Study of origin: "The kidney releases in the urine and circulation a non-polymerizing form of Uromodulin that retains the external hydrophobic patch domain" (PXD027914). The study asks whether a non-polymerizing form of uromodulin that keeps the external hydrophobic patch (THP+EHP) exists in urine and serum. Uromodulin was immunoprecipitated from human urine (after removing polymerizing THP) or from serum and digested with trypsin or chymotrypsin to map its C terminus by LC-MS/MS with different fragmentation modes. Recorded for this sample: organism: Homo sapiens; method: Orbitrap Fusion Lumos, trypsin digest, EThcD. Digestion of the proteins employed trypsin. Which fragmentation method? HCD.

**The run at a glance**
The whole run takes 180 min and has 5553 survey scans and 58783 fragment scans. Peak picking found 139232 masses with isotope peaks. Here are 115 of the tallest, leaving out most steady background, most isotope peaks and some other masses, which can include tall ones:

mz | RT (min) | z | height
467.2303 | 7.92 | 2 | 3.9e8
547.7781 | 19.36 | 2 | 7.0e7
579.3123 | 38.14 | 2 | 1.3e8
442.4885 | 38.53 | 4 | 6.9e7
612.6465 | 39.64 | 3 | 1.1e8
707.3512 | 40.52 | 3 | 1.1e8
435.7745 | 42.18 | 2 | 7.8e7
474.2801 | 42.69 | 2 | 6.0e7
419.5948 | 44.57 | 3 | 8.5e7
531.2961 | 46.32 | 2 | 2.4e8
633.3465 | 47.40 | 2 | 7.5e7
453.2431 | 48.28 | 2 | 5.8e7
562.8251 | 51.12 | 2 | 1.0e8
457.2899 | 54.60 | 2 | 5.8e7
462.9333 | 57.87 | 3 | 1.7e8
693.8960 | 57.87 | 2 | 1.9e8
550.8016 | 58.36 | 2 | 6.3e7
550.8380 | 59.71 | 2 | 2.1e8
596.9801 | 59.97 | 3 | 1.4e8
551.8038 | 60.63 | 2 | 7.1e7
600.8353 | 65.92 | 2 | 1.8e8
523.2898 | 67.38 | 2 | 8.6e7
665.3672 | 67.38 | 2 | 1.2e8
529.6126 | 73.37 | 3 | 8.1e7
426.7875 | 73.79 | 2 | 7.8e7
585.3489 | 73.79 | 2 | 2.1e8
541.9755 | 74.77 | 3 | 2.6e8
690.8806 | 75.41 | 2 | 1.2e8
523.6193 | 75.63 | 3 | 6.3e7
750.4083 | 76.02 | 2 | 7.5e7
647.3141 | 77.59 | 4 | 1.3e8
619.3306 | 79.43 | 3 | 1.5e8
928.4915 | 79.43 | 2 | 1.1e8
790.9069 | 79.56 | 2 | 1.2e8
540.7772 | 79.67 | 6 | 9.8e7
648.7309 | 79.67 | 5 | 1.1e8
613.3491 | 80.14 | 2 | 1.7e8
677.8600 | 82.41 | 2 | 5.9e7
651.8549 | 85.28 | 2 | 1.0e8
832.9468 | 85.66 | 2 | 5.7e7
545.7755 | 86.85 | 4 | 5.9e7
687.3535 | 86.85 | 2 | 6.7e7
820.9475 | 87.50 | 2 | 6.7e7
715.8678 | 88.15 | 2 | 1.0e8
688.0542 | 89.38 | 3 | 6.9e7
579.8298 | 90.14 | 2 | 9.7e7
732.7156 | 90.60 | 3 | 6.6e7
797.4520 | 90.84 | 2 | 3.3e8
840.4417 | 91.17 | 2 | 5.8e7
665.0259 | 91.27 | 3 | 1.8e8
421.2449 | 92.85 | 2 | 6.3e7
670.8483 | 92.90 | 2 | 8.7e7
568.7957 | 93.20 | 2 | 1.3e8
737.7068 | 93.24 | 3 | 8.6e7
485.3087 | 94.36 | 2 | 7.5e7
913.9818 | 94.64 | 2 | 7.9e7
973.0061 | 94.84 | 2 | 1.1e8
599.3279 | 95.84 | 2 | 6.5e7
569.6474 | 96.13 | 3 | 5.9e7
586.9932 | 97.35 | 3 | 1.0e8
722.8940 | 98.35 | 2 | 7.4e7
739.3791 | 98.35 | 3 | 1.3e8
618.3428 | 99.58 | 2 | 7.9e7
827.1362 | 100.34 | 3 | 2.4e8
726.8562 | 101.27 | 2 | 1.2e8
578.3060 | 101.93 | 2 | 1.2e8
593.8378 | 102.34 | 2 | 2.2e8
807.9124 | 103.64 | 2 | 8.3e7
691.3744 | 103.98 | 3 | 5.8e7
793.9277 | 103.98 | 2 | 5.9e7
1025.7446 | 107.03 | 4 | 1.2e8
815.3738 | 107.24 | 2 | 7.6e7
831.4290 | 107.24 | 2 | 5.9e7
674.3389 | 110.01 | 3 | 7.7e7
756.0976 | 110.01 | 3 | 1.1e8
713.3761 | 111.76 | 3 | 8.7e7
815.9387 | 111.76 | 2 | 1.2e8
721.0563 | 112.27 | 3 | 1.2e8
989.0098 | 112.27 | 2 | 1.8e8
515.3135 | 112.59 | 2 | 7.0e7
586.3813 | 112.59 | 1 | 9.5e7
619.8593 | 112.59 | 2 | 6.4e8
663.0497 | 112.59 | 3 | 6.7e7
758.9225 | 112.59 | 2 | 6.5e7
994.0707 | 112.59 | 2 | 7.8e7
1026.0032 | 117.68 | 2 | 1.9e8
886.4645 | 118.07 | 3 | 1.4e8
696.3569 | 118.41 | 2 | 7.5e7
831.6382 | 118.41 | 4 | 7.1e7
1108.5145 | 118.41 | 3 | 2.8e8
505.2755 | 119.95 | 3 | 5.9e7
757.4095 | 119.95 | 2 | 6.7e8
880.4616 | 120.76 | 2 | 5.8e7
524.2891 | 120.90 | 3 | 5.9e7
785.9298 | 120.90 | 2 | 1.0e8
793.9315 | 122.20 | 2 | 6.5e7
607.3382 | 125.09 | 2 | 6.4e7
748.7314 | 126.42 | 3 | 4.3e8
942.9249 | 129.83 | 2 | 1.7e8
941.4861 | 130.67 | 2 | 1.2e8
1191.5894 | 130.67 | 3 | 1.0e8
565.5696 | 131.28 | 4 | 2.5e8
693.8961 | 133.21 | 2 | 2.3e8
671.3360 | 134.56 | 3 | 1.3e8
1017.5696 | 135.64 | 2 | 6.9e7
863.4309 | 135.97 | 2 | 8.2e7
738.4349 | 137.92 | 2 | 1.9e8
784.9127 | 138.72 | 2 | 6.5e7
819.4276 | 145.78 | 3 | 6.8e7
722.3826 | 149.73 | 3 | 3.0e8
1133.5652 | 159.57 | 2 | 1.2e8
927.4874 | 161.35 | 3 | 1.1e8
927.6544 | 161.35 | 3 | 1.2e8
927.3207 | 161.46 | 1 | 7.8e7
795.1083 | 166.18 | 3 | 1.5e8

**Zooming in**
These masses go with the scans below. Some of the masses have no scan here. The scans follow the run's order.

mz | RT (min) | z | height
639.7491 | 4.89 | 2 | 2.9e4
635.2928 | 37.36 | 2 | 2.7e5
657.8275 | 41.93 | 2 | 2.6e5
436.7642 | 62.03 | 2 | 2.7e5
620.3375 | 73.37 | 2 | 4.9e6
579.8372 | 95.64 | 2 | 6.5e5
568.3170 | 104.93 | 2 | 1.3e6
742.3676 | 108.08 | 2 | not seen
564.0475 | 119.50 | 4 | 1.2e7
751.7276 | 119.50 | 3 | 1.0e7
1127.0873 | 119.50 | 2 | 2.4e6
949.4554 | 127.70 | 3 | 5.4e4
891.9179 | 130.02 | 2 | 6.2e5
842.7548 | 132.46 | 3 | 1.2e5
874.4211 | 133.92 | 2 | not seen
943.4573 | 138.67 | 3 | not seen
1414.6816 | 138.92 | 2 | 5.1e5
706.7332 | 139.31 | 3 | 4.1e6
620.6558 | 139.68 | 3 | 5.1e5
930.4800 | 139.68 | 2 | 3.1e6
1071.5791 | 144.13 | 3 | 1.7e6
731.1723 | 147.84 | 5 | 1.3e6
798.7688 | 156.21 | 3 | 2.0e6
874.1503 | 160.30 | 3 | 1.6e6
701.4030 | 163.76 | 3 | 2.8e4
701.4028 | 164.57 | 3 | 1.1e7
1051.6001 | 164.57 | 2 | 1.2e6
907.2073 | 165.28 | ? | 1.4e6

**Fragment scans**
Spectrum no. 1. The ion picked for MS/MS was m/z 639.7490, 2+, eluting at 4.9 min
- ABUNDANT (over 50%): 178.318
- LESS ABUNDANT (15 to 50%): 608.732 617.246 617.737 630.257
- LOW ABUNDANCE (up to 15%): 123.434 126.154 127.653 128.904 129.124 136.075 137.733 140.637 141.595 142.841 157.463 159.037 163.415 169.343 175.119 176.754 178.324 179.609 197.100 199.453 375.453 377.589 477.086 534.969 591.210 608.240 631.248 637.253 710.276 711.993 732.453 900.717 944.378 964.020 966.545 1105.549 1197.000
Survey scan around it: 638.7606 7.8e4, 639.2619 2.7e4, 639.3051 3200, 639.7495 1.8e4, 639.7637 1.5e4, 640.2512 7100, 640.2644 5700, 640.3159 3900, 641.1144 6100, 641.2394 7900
Peptide: no reliable match

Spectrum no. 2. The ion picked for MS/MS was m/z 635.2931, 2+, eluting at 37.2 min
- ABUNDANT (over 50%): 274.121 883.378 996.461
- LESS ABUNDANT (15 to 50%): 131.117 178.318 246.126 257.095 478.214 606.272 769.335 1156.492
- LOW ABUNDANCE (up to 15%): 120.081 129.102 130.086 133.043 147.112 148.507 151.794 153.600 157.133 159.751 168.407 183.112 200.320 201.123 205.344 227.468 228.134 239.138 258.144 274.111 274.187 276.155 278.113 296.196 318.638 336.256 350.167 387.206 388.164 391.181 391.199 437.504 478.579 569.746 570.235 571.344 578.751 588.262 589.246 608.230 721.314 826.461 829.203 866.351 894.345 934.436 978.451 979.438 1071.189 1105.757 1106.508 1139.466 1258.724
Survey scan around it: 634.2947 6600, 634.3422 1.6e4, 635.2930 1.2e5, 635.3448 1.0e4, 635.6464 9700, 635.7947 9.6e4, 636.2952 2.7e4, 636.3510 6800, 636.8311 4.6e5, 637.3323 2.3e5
Peptide: IC[+57.0215]INYQSDEK
How sure: 99%
Annotation:
- y1-H2O, 129.102
- y1-NH3, 130.086
- C(cam) immonium, 133.043
- y1, 147.112
- int IN, 228.134
- a2, 246.126
- y2-H2O, 258.144
- b2, 274.121
- y2, 276.155
- int NY, 278.113
- b3, 387.206
- int C[+57.0215]IN, 388.164
- y3, 391.181
- int INY, 391.199
- y4, 478.214
- y9-H2O^2+, 569.746
- y9-NH3^2+, 570.235
- y9^2+, 578.751
- y5-H2O, 588.262
- y5-NH3, 589.246
- y5, 606.272
- y6, 769.335
- y7-NH3, 866.351
- y7, 883.378
- y8-H2O, 978.451
- y8-NH3, 979.438
- y8, 996.461
- y9-NH3, 1139.466
- y9, 1156.492

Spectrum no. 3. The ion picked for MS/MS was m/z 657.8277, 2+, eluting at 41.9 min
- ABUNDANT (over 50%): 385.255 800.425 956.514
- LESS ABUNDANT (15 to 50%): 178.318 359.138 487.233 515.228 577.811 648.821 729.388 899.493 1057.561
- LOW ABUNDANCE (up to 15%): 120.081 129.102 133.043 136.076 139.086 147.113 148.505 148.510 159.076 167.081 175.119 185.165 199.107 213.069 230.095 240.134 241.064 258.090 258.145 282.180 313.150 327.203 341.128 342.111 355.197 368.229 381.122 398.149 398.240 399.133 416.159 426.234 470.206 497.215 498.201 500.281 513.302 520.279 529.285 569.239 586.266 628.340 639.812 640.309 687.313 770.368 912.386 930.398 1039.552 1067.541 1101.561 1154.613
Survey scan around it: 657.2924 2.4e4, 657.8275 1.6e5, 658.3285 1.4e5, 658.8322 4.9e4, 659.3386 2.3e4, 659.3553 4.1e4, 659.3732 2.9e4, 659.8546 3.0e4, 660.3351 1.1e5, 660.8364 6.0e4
Peptide: C[+57.0215]PTGVATQDPLR
How sure: 99%
Annotation:
- a1, 133.043
- int TG, 159.076
- y1, 175.119
- int PT, 199.107
- a2, 230.095
- int TGV-H2O, 240.134
- b2, 258.090
- int TGV, 258.145
- b3-H2O, 341.128
- int PTGV, 355.197
- b3, 359.138
- y3-NH3, 368.229
- y3, 385.255
- b4-H2O, 398.149
- b4, 416.159
- int PTGVA, 426.234
- a5, 487.233
- b5-H2O, 497.215
- y4, 500.281
- b5, 515.228
- y10-H2O^2+, 520.279
- y10^2+, 529.285
- y11^2+, 577.811
- b6, 586.266
- y5, 628.340
- prec-H2O^2+, 648.821
- b7, 687.313
- y6, 729.388
- y7, 800.425
- y8, 899.493
- b9-H2O, 912.386
- b9, 930.398
- y9, 956.514
- y10-H2O, 1039.552
- y10, 1057.561
- y11, 1154.613

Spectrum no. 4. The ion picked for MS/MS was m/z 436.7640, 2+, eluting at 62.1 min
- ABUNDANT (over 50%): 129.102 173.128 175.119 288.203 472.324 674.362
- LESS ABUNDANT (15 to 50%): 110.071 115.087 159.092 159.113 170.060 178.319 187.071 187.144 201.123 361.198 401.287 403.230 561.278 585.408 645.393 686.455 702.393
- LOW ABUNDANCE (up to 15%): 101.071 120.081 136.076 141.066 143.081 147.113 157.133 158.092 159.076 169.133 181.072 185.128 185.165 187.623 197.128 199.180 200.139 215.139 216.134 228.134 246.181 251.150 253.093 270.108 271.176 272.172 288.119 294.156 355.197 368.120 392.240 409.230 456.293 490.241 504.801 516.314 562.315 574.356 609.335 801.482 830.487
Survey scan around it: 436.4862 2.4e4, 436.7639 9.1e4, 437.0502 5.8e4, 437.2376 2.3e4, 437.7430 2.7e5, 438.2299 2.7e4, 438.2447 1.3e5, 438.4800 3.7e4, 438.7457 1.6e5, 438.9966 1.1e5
Peptide: ADTLALLR
How sure: 99%
Annotation:
- y1-NH3, 158.092
- a2, 159.076
- y1, 175.119
- b2, 187.071
- b3-H2O, 270.108
- y2-NH3, 271.176
- b3, 288.119
- y2, 288.203
- y7-H2O^2+, 392.240
- y3, 401.287
- y4, 472.324
- y5, 585.408
- y6, 686.455
- y7, 801.482

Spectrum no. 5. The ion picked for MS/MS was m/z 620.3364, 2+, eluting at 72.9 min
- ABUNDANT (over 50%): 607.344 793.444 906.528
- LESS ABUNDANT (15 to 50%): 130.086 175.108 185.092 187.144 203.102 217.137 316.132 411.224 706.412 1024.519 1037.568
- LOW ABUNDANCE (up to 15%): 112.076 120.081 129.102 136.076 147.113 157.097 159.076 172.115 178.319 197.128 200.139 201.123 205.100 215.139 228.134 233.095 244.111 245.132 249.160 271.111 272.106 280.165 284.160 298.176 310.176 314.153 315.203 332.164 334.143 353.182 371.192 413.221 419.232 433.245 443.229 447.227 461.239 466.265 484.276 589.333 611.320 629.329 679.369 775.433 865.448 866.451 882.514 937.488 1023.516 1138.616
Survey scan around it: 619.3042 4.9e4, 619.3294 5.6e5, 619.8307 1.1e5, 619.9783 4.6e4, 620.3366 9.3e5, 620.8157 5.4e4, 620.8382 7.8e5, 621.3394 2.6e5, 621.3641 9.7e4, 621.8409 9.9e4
Peptide: TTMISVPVTYK
How sure: 99%
Annotation:
- y1-H2O, 129.102
- y1-NH3, 130.086
- Y immonium, 136.076
- y1, 147.113
- a2, 175.108
- b2-H2O, 185.092
- int VP, 197.128
- int IS, 201.123
- b2, 203.102
- int TM-CO, 205.100
- int MI-CO, 217.137
- int TM, 233.095
- int MI, 245.132
- int PVT-H2O, 280.165
- int SVP, 284.160
- int PVT, 298.176
- y2, 310.176
- int MIS-H2O, 314.153
- b3-H2O, 316.132
- int MIS, 332.164
- b3, 334.143
- y3, 411.224
- a4, 419.232
- b4, 447.227
- int PVTY, 461.239
- y5-H2O, 589.333
- y5, 607.344
- y6, 706.412
- y7-H2O, 775.433
- y7, 793.444
- y8, 906.528
- y9, 1037.568
- y10, 1138.616

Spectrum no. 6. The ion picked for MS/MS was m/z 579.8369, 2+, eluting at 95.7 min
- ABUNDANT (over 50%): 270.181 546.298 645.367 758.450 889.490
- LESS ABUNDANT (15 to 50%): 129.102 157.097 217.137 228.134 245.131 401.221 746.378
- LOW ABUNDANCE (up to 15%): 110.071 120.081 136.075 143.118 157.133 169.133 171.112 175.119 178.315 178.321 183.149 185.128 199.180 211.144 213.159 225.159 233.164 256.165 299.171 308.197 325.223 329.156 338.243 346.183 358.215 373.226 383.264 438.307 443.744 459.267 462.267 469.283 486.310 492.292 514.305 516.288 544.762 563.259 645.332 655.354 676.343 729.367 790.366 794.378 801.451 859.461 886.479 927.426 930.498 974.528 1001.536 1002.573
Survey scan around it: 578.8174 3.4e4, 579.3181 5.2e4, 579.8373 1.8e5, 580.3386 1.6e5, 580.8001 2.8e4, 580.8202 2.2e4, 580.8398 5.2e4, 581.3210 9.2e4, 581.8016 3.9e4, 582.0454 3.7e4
Peptide: GVLMLVSINGR
How sure: 50%
Close rivals: GVLMLVSLNGR (50%)
Annotation (top candidate):
- a2, 129.102
- b2, 157.097
- y1, 175.119
- int VL, 213.159
- int LM-CO, 217.137
- int IN, 228.134
- int LM, 245.131
- b3, 270.181
- y3-NH3, 329.156
- y3, 346.183
- int LML, 358.215
- a4, 373.226
- b4, 401.221
- y4, 459.267
- a5, 486.310
- b5, 514.305
- y5, 546.298
- y6, 645.367
- y7, 758.450
- y8, 889.490
- y9, 1002.573

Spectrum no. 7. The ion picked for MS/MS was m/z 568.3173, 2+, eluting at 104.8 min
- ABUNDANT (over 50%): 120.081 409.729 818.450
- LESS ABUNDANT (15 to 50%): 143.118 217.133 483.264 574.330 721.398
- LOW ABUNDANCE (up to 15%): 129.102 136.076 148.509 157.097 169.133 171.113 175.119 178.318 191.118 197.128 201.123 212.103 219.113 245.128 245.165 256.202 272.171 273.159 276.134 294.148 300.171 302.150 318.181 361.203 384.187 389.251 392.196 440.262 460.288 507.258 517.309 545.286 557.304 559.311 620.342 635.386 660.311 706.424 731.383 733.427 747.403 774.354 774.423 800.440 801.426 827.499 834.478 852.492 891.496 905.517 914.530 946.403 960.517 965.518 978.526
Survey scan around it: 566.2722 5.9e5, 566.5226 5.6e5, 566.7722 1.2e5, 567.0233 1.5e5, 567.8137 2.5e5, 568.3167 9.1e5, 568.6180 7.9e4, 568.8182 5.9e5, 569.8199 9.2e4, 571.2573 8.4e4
Peptide: GIFPFGGATLR
How sure: 75%
Close rivals: GLFPFGGATLR (25%)
Annotation (top candidate):
- F immonium, 120.081
- a2, 143.118
- b2, 171.113
- y1, 175.119
- int FP-CO, 217.133
- int FP, 245.128
- b3-H2O, 300.171
- int PFG, 302.150
- b3, 318.181
- y7^2+, 361.203
- y3, 389.251
- int FPF, 392.196
- y8^2+, 409.729
- y4, 460.288
- y9^2+, 483.264
- y5, 517.309
- y6-NH3, 557.304
- prec-H2O^2+, 559.311
- y6, 574.330
- y7, 721.398
- y8-H2O, 800.440
- y8-NH3, 801.426
- y8, 818.450
- y9, 965.518

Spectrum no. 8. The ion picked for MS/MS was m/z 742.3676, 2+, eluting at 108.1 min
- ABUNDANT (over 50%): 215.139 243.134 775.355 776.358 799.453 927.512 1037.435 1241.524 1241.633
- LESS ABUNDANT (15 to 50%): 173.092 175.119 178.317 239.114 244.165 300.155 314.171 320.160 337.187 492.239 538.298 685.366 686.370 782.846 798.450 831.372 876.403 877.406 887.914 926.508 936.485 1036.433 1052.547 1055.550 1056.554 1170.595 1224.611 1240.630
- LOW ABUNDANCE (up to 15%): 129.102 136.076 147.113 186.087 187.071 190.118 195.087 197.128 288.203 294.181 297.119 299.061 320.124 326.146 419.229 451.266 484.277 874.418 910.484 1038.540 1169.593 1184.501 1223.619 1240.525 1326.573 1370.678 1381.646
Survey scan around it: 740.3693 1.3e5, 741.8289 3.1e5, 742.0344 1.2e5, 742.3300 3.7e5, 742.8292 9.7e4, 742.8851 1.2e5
Peptide: no peptide assigned
Several fragments fit a peptide of similar m/z: IEGFC[+57.0215]TPADWMR [z=2] - y1 175.119, b2 243.134, b3 300.155, y3 492.239, y6 775.355, y7 876.403, y8 1036.433, y10 1240.525

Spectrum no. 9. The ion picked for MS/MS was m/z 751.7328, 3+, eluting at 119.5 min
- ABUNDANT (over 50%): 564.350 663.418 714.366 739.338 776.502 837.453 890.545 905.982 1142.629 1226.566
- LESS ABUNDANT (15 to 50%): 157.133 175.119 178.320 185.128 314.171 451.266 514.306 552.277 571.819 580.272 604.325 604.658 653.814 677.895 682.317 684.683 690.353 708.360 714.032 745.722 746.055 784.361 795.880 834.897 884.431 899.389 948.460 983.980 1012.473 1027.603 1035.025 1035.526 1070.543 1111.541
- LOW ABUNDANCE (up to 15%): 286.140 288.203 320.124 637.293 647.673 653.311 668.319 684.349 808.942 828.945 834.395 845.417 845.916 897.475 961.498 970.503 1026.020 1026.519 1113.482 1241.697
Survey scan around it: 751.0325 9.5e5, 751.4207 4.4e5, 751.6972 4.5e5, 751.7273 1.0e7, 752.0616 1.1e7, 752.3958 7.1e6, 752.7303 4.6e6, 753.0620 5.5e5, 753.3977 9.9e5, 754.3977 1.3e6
Peptide: IAEEHGFDLVDHNLVLYIR
How sure: 90%
Annotation:
- a2, 157.133
- y1, 175.119
- b2, 185.128
- y2, 288.203
- b3, 314.171
- int GFD, 320.124
- y3, 451.266
- y8^2+, 514.306
- a5, 552.277
- y4, 564.350
- y9^2+, 571.819
- b5, 580.272
- b6, 637.293
- y5, 663.418
- y11^2+, 677.895
- b12^2+, 682.317
- y17^3+, 690.353
- y18^3+, 714.032
- y18^3+ 13C, 714.366
- b13^2+, 739.338
- prec-H2O^3+, 745.722
- prec-NH3^3+, 746.055
- y6, 776.502
- b7, 784.361
- b14^2+, 795.880
- y13^2+, 808.942
- y14-NH3^2+, 828.945
- y14^2+, 837.453
- b15^2+, 845.417
- b15^2+ 13C, 845.916
- y7, 890.545
- y15-NH3^2+, 897.475
- b8, 899.389
- y15^2+, 905.982
- y16-H2O^2+, 961.498
- y16^2+, 970.503
- b9, 1012.473
- y17-H2O^2+, 1026.020
- y17-NH3^2+, 1026.519
- y8, 1027.603
- y17^2+, 1035.025
- y17^2+ 13C, 1035.526
- y18^2+, 1070.543
- b10, 1111.541
- y9, 1142.629
- b11, 1226.566
- y10, 1241.697

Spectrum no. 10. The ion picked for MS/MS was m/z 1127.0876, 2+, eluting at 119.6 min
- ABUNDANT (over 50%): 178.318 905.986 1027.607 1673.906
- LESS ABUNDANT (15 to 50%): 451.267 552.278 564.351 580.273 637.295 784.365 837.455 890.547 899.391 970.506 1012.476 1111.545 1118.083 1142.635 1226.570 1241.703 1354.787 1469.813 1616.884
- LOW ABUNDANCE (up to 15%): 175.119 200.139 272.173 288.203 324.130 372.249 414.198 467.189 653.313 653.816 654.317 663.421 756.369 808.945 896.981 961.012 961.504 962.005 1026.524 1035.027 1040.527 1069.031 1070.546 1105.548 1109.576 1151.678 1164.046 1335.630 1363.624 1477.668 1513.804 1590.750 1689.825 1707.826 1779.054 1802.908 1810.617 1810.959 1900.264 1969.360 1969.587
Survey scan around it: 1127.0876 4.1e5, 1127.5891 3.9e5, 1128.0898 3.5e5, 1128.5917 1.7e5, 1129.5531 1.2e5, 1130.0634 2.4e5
The same neutral mass as scan 9, at another charge and at about the same time. Shared peaks include that scan's y9, y10, y13^2+, y14^2+, y15^2+, y16^2+, y17^2+ and y18^2+.
Peptide: IAEEHGFDLVDHNLVLYIR
How sure: 99%
Annotation:
- y1, 175.119
- y2, 288.203
- int EHG, 324.130
- y3, 451.267
- int AEEH, 467.189
- a5, 552.278
- y4, 564.351
- b5, 580.273
- b6, 637.295
- y5, 663.421
- a7, 756.369
- b7, 784.365
- y13^2+, 808.945
- y14^2+, 837.455
- y7, 890.547
- y15-H2O^2+, 896.981
- b8, 899.391
- y15^2+, 905.986
- y16-H2O^2+, 961.504
- y16-H2O^2+ 13C, 962.005
- y16^2+, 970.506
- b9, 1012.476
- y8, 1027.607
- y17^2+, 1035.027
- y18^2+, 1070.546
- b10, 1111.545
- prec-H2O^2+, 1118.083
- y9, 1142.635
- b11, 1226.570
- y10, 1241.703
- a12, 1335.630
- y11, 1354.787
- b12, 1363.624
- y12, 1469.813
- b13, 1477.668
- b14, 1590.750
- y13, 1616.884
- y14, 1673.906
- b15, 1689.825
- b16, 1802.908
- y15, 1810.959

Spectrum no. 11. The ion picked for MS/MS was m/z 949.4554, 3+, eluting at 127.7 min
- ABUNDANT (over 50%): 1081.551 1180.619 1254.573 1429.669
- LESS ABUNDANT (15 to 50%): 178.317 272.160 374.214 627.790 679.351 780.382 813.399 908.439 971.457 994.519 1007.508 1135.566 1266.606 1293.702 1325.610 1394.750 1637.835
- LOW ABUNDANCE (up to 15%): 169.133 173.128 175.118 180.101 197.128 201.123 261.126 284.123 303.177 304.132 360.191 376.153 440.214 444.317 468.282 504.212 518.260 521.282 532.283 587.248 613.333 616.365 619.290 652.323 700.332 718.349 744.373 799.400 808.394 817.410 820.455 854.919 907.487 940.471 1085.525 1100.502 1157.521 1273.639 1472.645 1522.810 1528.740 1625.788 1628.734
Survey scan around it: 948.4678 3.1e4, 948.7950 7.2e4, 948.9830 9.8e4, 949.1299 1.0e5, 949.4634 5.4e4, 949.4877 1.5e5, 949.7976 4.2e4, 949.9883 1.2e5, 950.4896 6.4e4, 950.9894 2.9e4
Peptide: SIAFGTAEGPATIGVM[+15.9949]APGEYEFGTAQR picked at isotope +2
How sure: 99%
Annotation:
- a2, 173.128
- y1, 175.118
- b2, 201.123
- b3, 272.160
- int EGP, 284.123
- y2, 303.177
- int GVM[+15.9949], 304.132
- y3, 374.214
- y5, 532.283
- y11^2+, 627.790
- y6, 679.351
- y7, 808.394
- y8, 971.457
- b12-H2O, 1085.525
- y9, 1100.502
- y10, 1157.521
- y11, 1254.573
- b14, 1273.639
- y12, 1325.610
- y13, 1472.645
- y15, 1628.734

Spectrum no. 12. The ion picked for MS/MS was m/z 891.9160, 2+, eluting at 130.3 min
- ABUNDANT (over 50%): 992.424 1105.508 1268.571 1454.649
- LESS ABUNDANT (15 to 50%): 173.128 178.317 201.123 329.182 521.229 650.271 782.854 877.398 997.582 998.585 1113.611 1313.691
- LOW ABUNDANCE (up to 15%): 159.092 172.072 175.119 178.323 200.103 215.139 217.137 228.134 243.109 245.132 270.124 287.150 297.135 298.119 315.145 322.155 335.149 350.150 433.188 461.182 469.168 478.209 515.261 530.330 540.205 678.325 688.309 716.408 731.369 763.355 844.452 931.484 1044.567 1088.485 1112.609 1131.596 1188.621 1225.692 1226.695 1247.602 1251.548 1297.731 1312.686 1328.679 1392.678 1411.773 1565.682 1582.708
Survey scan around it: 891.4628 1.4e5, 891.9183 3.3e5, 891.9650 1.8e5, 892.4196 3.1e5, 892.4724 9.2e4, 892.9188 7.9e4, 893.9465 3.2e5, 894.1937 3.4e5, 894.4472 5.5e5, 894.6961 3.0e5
Peptide: TVQWYLDNLEWC[+57.0215]R
How sure: 99%
Annotation:
- W immonium, 159.092
- a2, 173.128
- y1, 175.119
- b2, 201.123
- int VQ, 228.134
- int QW-CO, 287.150
- int QW, 315.145
- int WY-CO, 322.155
- b3, 329.182
- y2, 335.149
- int WY, 350.150
- int QWY, 478.209
- b4, 515.261
- y3, 521.229
- y4, 650.271
- b5, 678.325
- y5, 763.355
- y11-H2O^2+, 782.854
- y6, 877.398
- y7, 992.424
- y8-NH3, 1088.485
- y8, 1105.508
- y9-NH3, 1251.548
- y9, 1268.571
- y10, 1454.649
- y11-NH3, 1565.682
- y11, 1582.708
Likely also present: MLFGM[+15.9949]GSLSLGELAGER [z=2] - b2 245.132, y7 731.369, y8 844.452, y9 931.484, y10 1044.567, y11 1131.596, y12 1188.621, y14 1392.678

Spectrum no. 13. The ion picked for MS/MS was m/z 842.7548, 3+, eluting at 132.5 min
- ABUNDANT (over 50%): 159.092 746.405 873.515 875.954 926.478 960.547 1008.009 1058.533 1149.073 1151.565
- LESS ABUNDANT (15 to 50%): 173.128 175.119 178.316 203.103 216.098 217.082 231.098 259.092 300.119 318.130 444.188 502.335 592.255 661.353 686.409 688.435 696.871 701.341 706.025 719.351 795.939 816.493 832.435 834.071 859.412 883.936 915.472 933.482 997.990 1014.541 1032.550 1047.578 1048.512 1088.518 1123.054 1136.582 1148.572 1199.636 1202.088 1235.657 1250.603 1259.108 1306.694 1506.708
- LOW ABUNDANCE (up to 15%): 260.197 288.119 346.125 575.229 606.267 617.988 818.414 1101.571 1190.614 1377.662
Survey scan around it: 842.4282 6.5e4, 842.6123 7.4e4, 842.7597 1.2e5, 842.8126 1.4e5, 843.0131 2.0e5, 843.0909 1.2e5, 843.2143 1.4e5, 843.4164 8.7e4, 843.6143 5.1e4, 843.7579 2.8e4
Peptide: QFGQMPGLTQMASTSSGGASVLTLR picked at isotope +1
How sure: 70%
Close rivals: QFGQMPGLTQMASTSSGGASVITLR picked at isotope +1 (25%)
Annotation (top candidate):
- y1, 175.119
- int GAS, 216.098
- b4-NH3, 444.188
- y4, 502.335
- b5-NH3, 575.229
- b5, 592.255
- y6, 688.435
- y8, 816.493
- b8, 859.412
- y9, 873.515
- y10, 960.547
- y11, 1047.578
- b10, 1088.518
- y13, 1235.657
- y14, 1306.694

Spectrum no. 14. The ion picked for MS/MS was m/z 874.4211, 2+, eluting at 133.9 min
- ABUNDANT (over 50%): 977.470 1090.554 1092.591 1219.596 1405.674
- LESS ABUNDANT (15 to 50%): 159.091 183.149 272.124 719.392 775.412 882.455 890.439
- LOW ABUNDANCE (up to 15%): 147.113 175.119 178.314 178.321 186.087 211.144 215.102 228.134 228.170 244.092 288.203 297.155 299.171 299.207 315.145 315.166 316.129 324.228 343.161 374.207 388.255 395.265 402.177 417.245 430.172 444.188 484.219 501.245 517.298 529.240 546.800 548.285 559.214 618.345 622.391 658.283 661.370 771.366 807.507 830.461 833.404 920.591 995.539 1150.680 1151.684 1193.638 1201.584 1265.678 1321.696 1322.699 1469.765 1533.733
Peptide: VDGAWELSDNLMELR
How sure: 50%
Close rivals: VDGAWEISDNLMELR (50%)
Annotation (top candidate):
- W immonium, 159.091
- y1, 175.119
- b2, 215.102
- int NL, 228.134
- int DGA, 244.092
- b3, 272.124
- y2, 288.203
- int GAW, 315.145
- a4, 315.166
- int WE, 316.129
- b4, 343.161
- y3, 417.245
- int DGAW, 430.172
- int GAWE, 444.188
- a5, 501.245
- b5, 529.240
- y4, 548.285
- b6, 658.283
- y5, 661.370
- b7, 771.366
- y6, 775.412
- y7, 890.439
- y8, 977.470
- y9, 1090.554
- y10-H2O, 1201.584
- y10, 1219.596
- y11, 1405.674
- y13, 1533.733
Likely also present: VKAPILANITEFGATPLYTTEQLK [z=3] - y1 147.113, b2 228.170, b3 299.207, y3 388.255, y4 517.298, y5 618.345, y6 719.392, b8 807.507, y7 882.455, b9 920.591, y8 995.539, y9 1092.591, b11 1150.680, y10 1193.638, y12 1321.696

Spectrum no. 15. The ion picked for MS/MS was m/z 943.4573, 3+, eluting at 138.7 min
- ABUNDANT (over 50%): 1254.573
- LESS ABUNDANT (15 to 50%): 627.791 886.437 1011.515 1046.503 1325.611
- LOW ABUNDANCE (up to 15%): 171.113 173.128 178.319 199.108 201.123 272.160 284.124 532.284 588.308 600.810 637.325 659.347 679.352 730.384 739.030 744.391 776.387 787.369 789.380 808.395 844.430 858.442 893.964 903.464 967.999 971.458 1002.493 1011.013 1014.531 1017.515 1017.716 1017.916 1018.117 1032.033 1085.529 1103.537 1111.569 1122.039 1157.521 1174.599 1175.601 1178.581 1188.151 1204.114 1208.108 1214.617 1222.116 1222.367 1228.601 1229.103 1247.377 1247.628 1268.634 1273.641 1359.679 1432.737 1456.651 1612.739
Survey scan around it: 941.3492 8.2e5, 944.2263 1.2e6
Peptide: SIAFGTAEGPATIGVMAPGEYEFGTAQR
How sure: 99%
Annotation:
- int IG, 171.113
- a2, 173.128
- b2, 201.123
- b3, 272.160
- int EGP, 284.124
- y5, 532.284
- y11^2+, 627.791
- y6, 679.352
- y7, 808.395
- y8, 971.458
- b11, 1002.493
- b12-H2O, 1085.529
- b12, 1103.537
- y10, 1157.521
- y11, 1254.573
- b14, 1273.641
- y12, 1325.611
- y13, 1456.651
- y15, 1612.739

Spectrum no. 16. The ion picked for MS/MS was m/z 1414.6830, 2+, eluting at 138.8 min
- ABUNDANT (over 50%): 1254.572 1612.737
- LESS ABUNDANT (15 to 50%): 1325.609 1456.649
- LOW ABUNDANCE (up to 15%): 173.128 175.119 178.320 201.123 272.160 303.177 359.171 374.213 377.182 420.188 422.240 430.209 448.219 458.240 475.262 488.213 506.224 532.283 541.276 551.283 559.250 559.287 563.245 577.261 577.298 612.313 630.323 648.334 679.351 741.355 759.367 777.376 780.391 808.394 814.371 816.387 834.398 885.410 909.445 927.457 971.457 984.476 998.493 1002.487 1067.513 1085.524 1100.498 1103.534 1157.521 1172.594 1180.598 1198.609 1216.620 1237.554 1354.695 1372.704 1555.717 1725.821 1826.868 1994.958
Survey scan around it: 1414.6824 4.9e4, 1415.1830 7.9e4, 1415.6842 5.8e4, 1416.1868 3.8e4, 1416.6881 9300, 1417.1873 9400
Same neutral mass as scan 15, in a different charge state and at about the same time. The peaks in common include that scan's y6, y7, y8, y10, y11, y12, y13 and y15.
Peptide: SIAFGTAEGPATIGVMAPGEYEFGTAQR
How sure: 99%
Annotation:
- a2, 173.128
- y1, 175.119
- b2, 201.123
- b3, 272.160
- y2, 303.177
- int GVMA, 359.171
- y3, 374.213
- int AFGT, 377.182
- b5-H2O, 458.240
- y4, 475.262
- y5, 532.283
- b6-H2O, 559.287
- b6, 577.298
- b7-H2O, 630.323
- b7, 648.334
- y6, 679.351
- b8-H2O, 759.367
- b8, 777.376
- y7, 808.394
- b9-H2O, 816.387
- b9, 834.398
- y8, 971.457
- b11-H2O, 984.476
- b11, 1002.487
- b12-H2O, 1085.524
- y9, 1100.498
- b12, 1103.534
- y10, 1157.521
- b13-H2O, 1198.609
- b13, 1216.620
- y11-NH3, 1237.554
- y11, 1254.572
- y12, 1325.609
- b15-H2O, 1354.695
- b15, 1372.704
- y13, 1456.649
- y14, 1555.717
- y15, 1612.737
- y16, 1725.821
- y17, 1826.868
- y19, 1994.958

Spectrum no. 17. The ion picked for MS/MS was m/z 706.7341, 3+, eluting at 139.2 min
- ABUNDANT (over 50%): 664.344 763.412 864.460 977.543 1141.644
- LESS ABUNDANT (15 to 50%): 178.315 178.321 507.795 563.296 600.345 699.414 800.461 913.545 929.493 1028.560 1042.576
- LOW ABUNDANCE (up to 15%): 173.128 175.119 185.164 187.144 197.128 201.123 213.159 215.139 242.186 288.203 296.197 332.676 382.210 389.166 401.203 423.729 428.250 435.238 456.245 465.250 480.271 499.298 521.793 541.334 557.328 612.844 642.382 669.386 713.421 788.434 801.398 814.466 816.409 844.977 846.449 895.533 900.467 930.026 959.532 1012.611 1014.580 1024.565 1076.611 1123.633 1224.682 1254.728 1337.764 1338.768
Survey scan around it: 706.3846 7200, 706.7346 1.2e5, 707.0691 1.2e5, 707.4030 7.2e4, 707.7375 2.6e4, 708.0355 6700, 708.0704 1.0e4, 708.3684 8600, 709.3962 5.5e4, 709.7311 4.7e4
Peptide: LKEGITATDLVLTVTQM[+15.9949]LR
How sure: 99%
Annotation:
- int TV-CO, 173.128
- y1, 175.119
- int LV-CO, 185.164
- int IT-CO, 187.144
- int IT-H2O, 197.128
- int TV, 201.123
- int LV, 213.159
- int IT, 215.139
- b2, 242.186
- y2, 288.203
- y5^2+, 332.676
- y6^2+, 382.210
- int TATD, 389.166
- int EGIT, 401.203
- y7-H2O^2+, 423.729
- b4, 428.250
- y3, 435.238
- b9-H2O^2+, 456.245
- b9^2+, 465.250
- y8-H2O^2+, 480.271
- y4-CH4SO, 499.298
- b10^2+, 521.793
- b5, 541.334
- y4, 563.296
- y5-CH4SO, 600.345
- b6, 642.382
- y5, 664.344
- b13-H2O^2+, 669.386
- y6-CH4SO, 699.414
- b7, 713.421
- y6, 763.412
- y7-CH4SO, 800.461
- b8, 814.466
- y7-H2O, 846.449
- y7, 864.460
- y8-CH4SO, 913.545
- b9, 929.493
- y8-H2O, 959.532
- y8, 977.543
- y9-CH4SO, 1012.611
- a10, 1014.580
- b10-H2O, 1024.565
- b10, 1042.576
- y9, 1076.611
- b11-H2O, 1123.633
- b11, 1141.644
- b12, 1254.728
- b13-H2O, 1337.764
- b13-H2O 13C, 1338.768

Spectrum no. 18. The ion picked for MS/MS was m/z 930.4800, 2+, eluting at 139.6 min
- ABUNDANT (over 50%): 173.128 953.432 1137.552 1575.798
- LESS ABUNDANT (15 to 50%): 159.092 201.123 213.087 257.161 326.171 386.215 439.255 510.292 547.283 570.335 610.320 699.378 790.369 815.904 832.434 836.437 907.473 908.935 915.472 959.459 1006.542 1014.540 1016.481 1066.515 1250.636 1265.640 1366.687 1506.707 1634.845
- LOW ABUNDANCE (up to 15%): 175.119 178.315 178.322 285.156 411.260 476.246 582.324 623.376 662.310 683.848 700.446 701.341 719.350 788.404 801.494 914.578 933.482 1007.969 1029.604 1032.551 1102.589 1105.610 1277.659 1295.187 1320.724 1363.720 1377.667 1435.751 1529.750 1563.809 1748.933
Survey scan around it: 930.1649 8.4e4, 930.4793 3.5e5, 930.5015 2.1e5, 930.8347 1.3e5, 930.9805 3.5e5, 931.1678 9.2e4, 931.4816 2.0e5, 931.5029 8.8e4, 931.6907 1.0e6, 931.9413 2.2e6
Peptide: GGGIPDLIAIYQDASGNAK
How sure: 99%
Annotation:
- y2-NH3, 201.123
- a4, 257.161
- b4, 285.156
- int IPD, 326.171
- int IPDL, 439.255
- y5, 476.246
- int PDLIA, 510.292
- y6, 547.283
- a7, 582.324
- b7, 610.320
- int PDLIAI, 623.376
- y7, 662.310
- y15^2+, 788.404
- y8, 790.369
- y16-NH3^2+, 836.437
- y9, 953.432
- y10, 1066.515
- y11, 1137.552
- y12, 1250.636
- y13, 1363.720
- b14-H2O, 1366.687
- y15, 1575.798
Likely also present: TVASNLNDILLAQDYQDLTGQVIKR [z=3] - y1 175.119, y6 700.446, y7 801.494, y8 914.578, y9 1029.604, y11 1320.724, y12 1435.751, y13 1563.809, y14 1634.845

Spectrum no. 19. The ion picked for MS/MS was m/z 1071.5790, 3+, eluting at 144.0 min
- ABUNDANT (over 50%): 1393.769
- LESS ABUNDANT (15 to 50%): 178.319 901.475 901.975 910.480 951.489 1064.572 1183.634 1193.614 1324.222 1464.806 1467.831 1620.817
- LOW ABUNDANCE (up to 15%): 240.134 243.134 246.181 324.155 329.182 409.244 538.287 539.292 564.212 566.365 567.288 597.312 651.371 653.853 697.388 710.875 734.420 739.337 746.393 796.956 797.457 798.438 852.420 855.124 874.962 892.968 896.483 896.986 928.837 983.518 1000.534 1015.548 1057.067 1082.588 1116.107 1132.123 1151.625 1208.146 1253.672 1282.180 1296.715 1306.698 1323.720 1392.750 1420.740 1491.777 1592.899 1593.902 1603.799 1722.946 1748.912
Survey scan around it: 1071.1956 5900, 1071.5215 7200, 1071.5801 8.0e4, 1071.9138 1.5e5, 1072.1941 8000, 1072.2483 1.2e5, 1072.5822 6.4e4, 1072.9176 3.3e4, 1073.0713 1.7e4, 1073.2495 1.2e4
Peptide: LTTNHGDIVIELNAEKAPITVANFIEYVK
How sure: 40%
Close rivals: LTTNHGDIVLELNAEKAPITVANFIEYVK (40%); LTTNHGDIVLELNAEKAPLTVANFIEYVK (15%)
Annotation (top candidate):
- int IE, 243.134
- y2, 246.181
- int AEK, 329.182
- y3, 409.244
- y4, 538.287
- a5, 539.292
- b5, 567.288
- b11^2+, 597.312
- y5, 651.371
- b12^2+, 653.853
- y12^2+, 697.388
- b13^2+, 710.875
- b7, 739.337
- b14^2+, 746.393
- y14^2+, 796.956
- y14^2+ 13C, 797.457
- y6, 798.438
- b8, 852.420
- b16^2+, 874.962
- b17-H2O^2+, 901.475
- b17-NH3^2+, 901.975
- b17^2+, 910.480
- b9, 951.489
- y8, 983.518
- b19^2+, 1015.548
- b20-H2O^2+, 1057.067
- b10, 1064.572
- y9, 1082.588
- y10, 1183.634
- b11, 1193.614
- b23^2+, 1208.146
- y11, 1296.715
- b12, 1306.698
- y24^2+, 1323.720
- y24^2+ 13C, 1324.222
- a13, 1392.750
- y12, 1393.769
- b13, 1420.740
- y13, 1464.806
- b14, 1491.777
- y14, 1592.899
- y14 13C, 1593.902
- b15-NH3, 1603.799
- b15, 1620.817
- b16, 1748.912

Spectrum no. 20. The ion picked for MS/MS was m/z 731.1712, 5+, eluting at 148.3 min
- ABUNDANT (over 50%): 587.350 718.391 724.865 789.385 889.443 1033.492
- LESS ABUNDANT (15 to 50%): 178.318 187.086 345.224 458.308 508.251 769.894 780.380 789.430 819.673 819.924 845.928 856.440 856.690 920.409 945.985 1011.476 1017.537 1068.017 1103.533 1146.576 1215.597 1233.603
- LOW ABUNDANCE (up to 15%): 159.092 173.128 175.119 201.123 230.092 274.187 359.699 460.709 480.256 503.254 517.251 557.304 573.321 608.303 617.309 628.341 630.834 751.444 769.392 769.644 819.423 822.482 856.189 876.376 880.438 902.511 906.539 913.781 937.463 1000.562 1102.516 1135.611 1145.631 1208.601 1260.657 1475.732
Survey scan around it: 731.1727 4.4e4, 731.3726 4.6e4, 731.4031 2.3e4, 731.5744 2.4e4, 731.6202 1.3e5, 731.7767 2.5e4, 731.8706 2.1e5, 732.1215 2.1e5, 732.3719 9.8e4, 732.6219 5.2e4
Peptide: no reliable match
Several fragments fit a peptide of similar m/z: LADAHPAEDLLSLEGMDKDLAMELAVR [z=4] - y1 175.119, y2 274.187, y3 345.224, y4 458.308, b5 508.251, y5 587.350, y6 718.391, y7 789.430, y8 902.511, b9 920.409, y9 1017.537, b10 1033.492, y10 1145.631, b11 1146.576, b12 1233.603, y11 1260.657, b14 1475.732

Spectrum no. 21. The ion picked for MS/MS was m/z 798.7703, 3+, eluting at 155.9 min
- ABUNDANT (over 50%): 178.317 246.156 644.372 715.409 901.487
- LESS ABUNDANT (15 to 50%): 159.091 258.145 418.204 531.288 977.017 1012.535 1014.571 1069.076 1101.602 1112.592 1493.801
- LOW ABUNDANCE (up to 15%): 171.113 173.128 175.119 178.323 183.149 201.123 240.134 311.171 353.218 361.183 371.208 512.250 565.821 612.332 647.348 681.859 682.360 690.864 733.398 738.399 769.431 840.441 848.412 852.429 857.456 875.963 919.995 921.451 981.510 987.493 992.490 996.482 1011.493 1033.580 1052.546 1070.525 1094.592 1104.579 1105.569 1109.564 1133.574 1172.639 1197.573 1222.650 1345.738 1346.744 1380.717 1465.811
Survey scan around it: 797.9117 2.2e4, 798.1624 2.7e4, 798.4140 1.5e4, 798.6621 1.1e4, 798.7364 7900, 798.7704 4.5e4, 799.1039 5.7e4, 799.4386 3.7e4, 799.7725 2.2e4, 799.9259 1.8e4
Peptide: GLSLANGRPDLQASLWALIGDAR
How sure: 99%
Annotation:
- W immonium, 159.091
- b2, 171.113
- int LS-CO, 173.128
- y1, 175.119
- int LS, 201.123
- b3-H2O, 240.134
- y2, 246.156
- b3, 258.145
- b4-H2O, 353.218
- y3, 361.183
- int LWA, 371.208
- y4, 418.204
- y5, 531.288
- y6, 644.372
- b13^2+, 647.348
- b14-H2O^2+, 681.859
- b14-H2O^2+ 13C, 682.360
- b14^2+, 690.864
- y7, 715.409
- b15-H2O^2+, 738.399
- b8, 769.431
- b16^2+, 840.441
- b17^2+, 875.963
- y8, 901.487
- y17^2+, 919.995
- y18^2+, 977.017
- b10, 981.510
- y19^2+, 1012.535
- y9, 1014.571
- y20^2+, 1069.076
- b11, 1094.592
- y10, 1101.602
- y21^2+, 1112.592
- y11, 1172.639
- b12, 1222.650
- b14, 1380.717
- a15, 1465.811
- b15, 1493.801

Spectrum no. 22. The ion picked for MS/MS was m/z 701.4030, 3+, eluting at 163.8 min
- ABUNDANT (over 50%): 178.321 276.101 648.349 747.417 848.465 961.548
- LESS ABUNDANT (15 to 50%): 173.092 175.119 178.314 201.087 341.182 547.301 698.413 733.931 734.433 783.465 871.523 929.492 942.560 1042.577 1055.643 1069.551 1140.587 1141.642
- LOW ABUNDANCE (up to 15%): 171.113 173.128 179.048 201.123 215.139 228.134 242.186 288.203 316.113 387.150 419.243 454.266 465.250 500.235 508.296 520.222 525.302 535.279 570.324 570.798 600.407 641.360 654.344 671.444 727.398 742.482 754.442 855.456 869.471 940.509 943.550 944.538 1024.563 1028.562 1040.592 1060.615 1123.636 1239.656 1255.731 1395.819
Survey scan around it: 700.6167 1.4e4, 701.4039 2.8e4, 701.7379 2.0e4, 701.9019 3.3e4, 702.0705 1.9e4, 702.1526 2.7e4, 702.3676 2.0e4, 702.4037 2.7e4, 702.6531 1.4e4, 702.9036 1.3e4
Compared with scan 17, the neutral mass is about 15.99 Da lighter. The peaks in common include that scan's b2, b9, b9^2+, b10, b11, y1 and y2. Shifted by that mass: scan 17's y3 to 419.243, y4 to 547.301, y5 to 648.349, y6 to 747.417, y7 to 848.465.
Peptide: LKEGITATDLVLTVTQMLR
How sure: 99%
Annotation:
- int GI, 171.113
- int TA, 173.092
- int TV-CO, 173.128
- y1, 175.119
- int TV, 201.123
- int IT, 215.139
- b2, 242.186
- y2, 288.203
- y3, 419.243
- b9^2+, 465.250
- y4, 547.301
- y5, 648.349
- y6, 747.417
- y7, 848.465
- b9, 929.492
- y8, 961.548
- b10-H2O, 1024.563
- b10, 1042.577
- y9, 1060.615
- b11-H2O, 1123.636
- b11, 1141.642
Likely also present: AEDALKVGAVDAVVAPDKLAEAALNLIK [z=4] - b2 201.087, b3 316.113, b4 387.150, b5 500.235, y5 600.407, y6 671.444, b7 727.398, y7 742.482, b9 855.456, y8 871.523, y9 942.560, y10 1055.643, b11 1069.551, b12 1140.587, b13 1239.656, y13 1395.819

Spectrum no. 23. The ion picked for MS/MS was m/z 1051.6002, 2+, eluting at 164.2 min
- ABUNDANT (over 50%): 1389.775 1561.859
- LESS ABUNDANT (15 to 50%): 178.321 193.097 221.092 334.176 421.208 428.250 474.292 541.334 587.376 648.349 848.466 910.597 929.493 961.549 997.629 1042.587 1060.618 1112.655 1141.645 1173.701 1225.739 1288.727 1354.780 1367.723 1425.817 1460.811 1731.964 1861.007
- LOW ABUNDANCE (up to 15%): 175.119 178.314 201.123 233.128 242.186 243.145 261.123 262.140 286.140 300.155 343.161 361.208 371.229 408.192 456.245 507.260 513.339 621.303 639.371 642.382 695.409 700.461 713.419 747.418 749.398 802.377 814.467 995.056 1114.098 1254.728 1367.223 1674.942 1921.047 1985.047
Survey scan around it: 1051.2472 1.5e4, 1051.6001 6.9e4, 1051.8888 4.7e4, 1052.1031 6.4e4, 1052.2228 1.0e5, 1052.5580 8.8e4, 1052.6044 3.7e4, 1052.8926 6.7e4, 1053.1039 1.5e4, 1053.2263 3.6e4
Same neutral mass as scan 22, at another charge and at about the same time. The peaks in common include that scan's b10, b11, y1, y5, y6, y7, y8 and y9.
Peptide: LKEGITATDLVLTVTQMLR
How sure: 99%
Annotation:
- y1, 175.119
- int TV, 201.123
- b2, 242.186
- int EGI, 300.155
- b3, 371.229
- b4, 428.250
- b9-H2O^2+, 456.245
- a5, 513.339
- b5, 541.334
- b6, 642.382
- y5, 648.349
- b7-H2O, 695.409
- b7, 713.419
- y6, 747.418
- b8, 814.467
- y7, 848.466
- b9, 929.493
- y8, 961.549
- y18^2+, 995.056
- b10, 1042.587
- y9, 1060.618
- b11, 1141.645
- y10, 1173.701
- b12, 1254.728
- y11, 1288.727
- y12, 1389.775
- y13, 1460.811
- y14, 1561.859
- y15, 1674.942
- y16, 1731.964
- y17, 1861.007
Likely also present: GYLSPYFVNKPDTM[+15.9949]VAELDSPLILLVDK [z=3] - b2 221.092, y2 262.140, b3 334.176, y3 361.208, b4 421.208, y4 474.292, y5 587.376, y6 700.461, y8 910.597, y9 997.629, y10 1112.655, y11 1225.739, y12 1354.780, y13 1425.817, y18 1985.047

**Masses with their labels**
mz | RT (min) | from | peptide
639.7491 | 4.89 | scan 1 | unlabelled
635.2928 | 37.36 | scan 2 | IC[+57.0215]INYQSDEK
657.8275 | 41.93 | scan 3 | C[+57.0215]PTGVATQDPLR
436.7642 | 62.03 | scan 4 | ADTLALLR
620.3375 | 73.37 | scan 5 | TTMISVPVTYK
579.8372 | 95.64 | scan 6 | GVLMLVSINGR (I or L uncertain)
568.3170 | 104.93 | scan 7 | GIFPFGGATLR (I or L uncertain)
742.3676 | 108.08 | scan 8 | unlabelled
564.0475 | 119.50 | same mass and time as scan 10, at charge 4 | IAEEHGFDLVDHNLVLYIR
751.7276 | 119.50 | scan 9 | IAEEHGFDLVDHNLVLYIR
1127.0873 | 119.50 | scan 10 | IAEEHGFDLVDHNLVLYIR
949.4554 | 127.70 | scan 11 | SIAFGTAEGPATIGVM[+15.9949]APGEYEFGTAQR picked at isotope +2
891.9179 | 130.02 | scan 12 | TVQWYLDNLEWC[+57.0215]R
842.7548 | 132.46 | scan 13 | QFGQMPGLTQMASTSSGGASVLTLR picked at isotope +1 (I or L uncertain)
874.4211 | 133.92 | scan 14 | VDGAWELSDNLMELR (I or L uncertain)
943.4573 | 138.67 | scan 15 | SIAFGTAEGPATIGVMAPGEYEFGTAQR
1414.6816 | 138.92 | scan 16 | SIAFGTAEGPATIGVMAPGEYEFGTAQR
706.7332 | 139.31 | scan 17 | LKEGITATDLVLTVTQM[+15.9949]LR
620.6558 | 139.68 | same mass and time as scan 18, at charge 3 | GGGIPDLIAIYQDASGNAK
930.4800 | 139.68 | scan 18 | GGGIPDLIAIYQDASGNAK
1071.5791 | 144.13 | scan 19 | LTTNHGDIVIELNAEKAPITVANFIEYVK (I or L uncertain)
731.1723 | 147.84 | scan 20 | unlabelled
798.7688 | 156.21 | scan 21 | GLSLANGRPDLQASLWALIGDAR
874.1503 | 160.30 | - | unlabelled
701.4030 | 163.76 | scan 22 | LKEGITATDLVLTVTQMLR
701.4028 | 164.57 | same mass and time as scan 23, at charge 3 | LKEGITATDLVLTVTQMLR
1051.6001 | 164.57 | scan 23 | LKEGITATDLVLTVTQMLR
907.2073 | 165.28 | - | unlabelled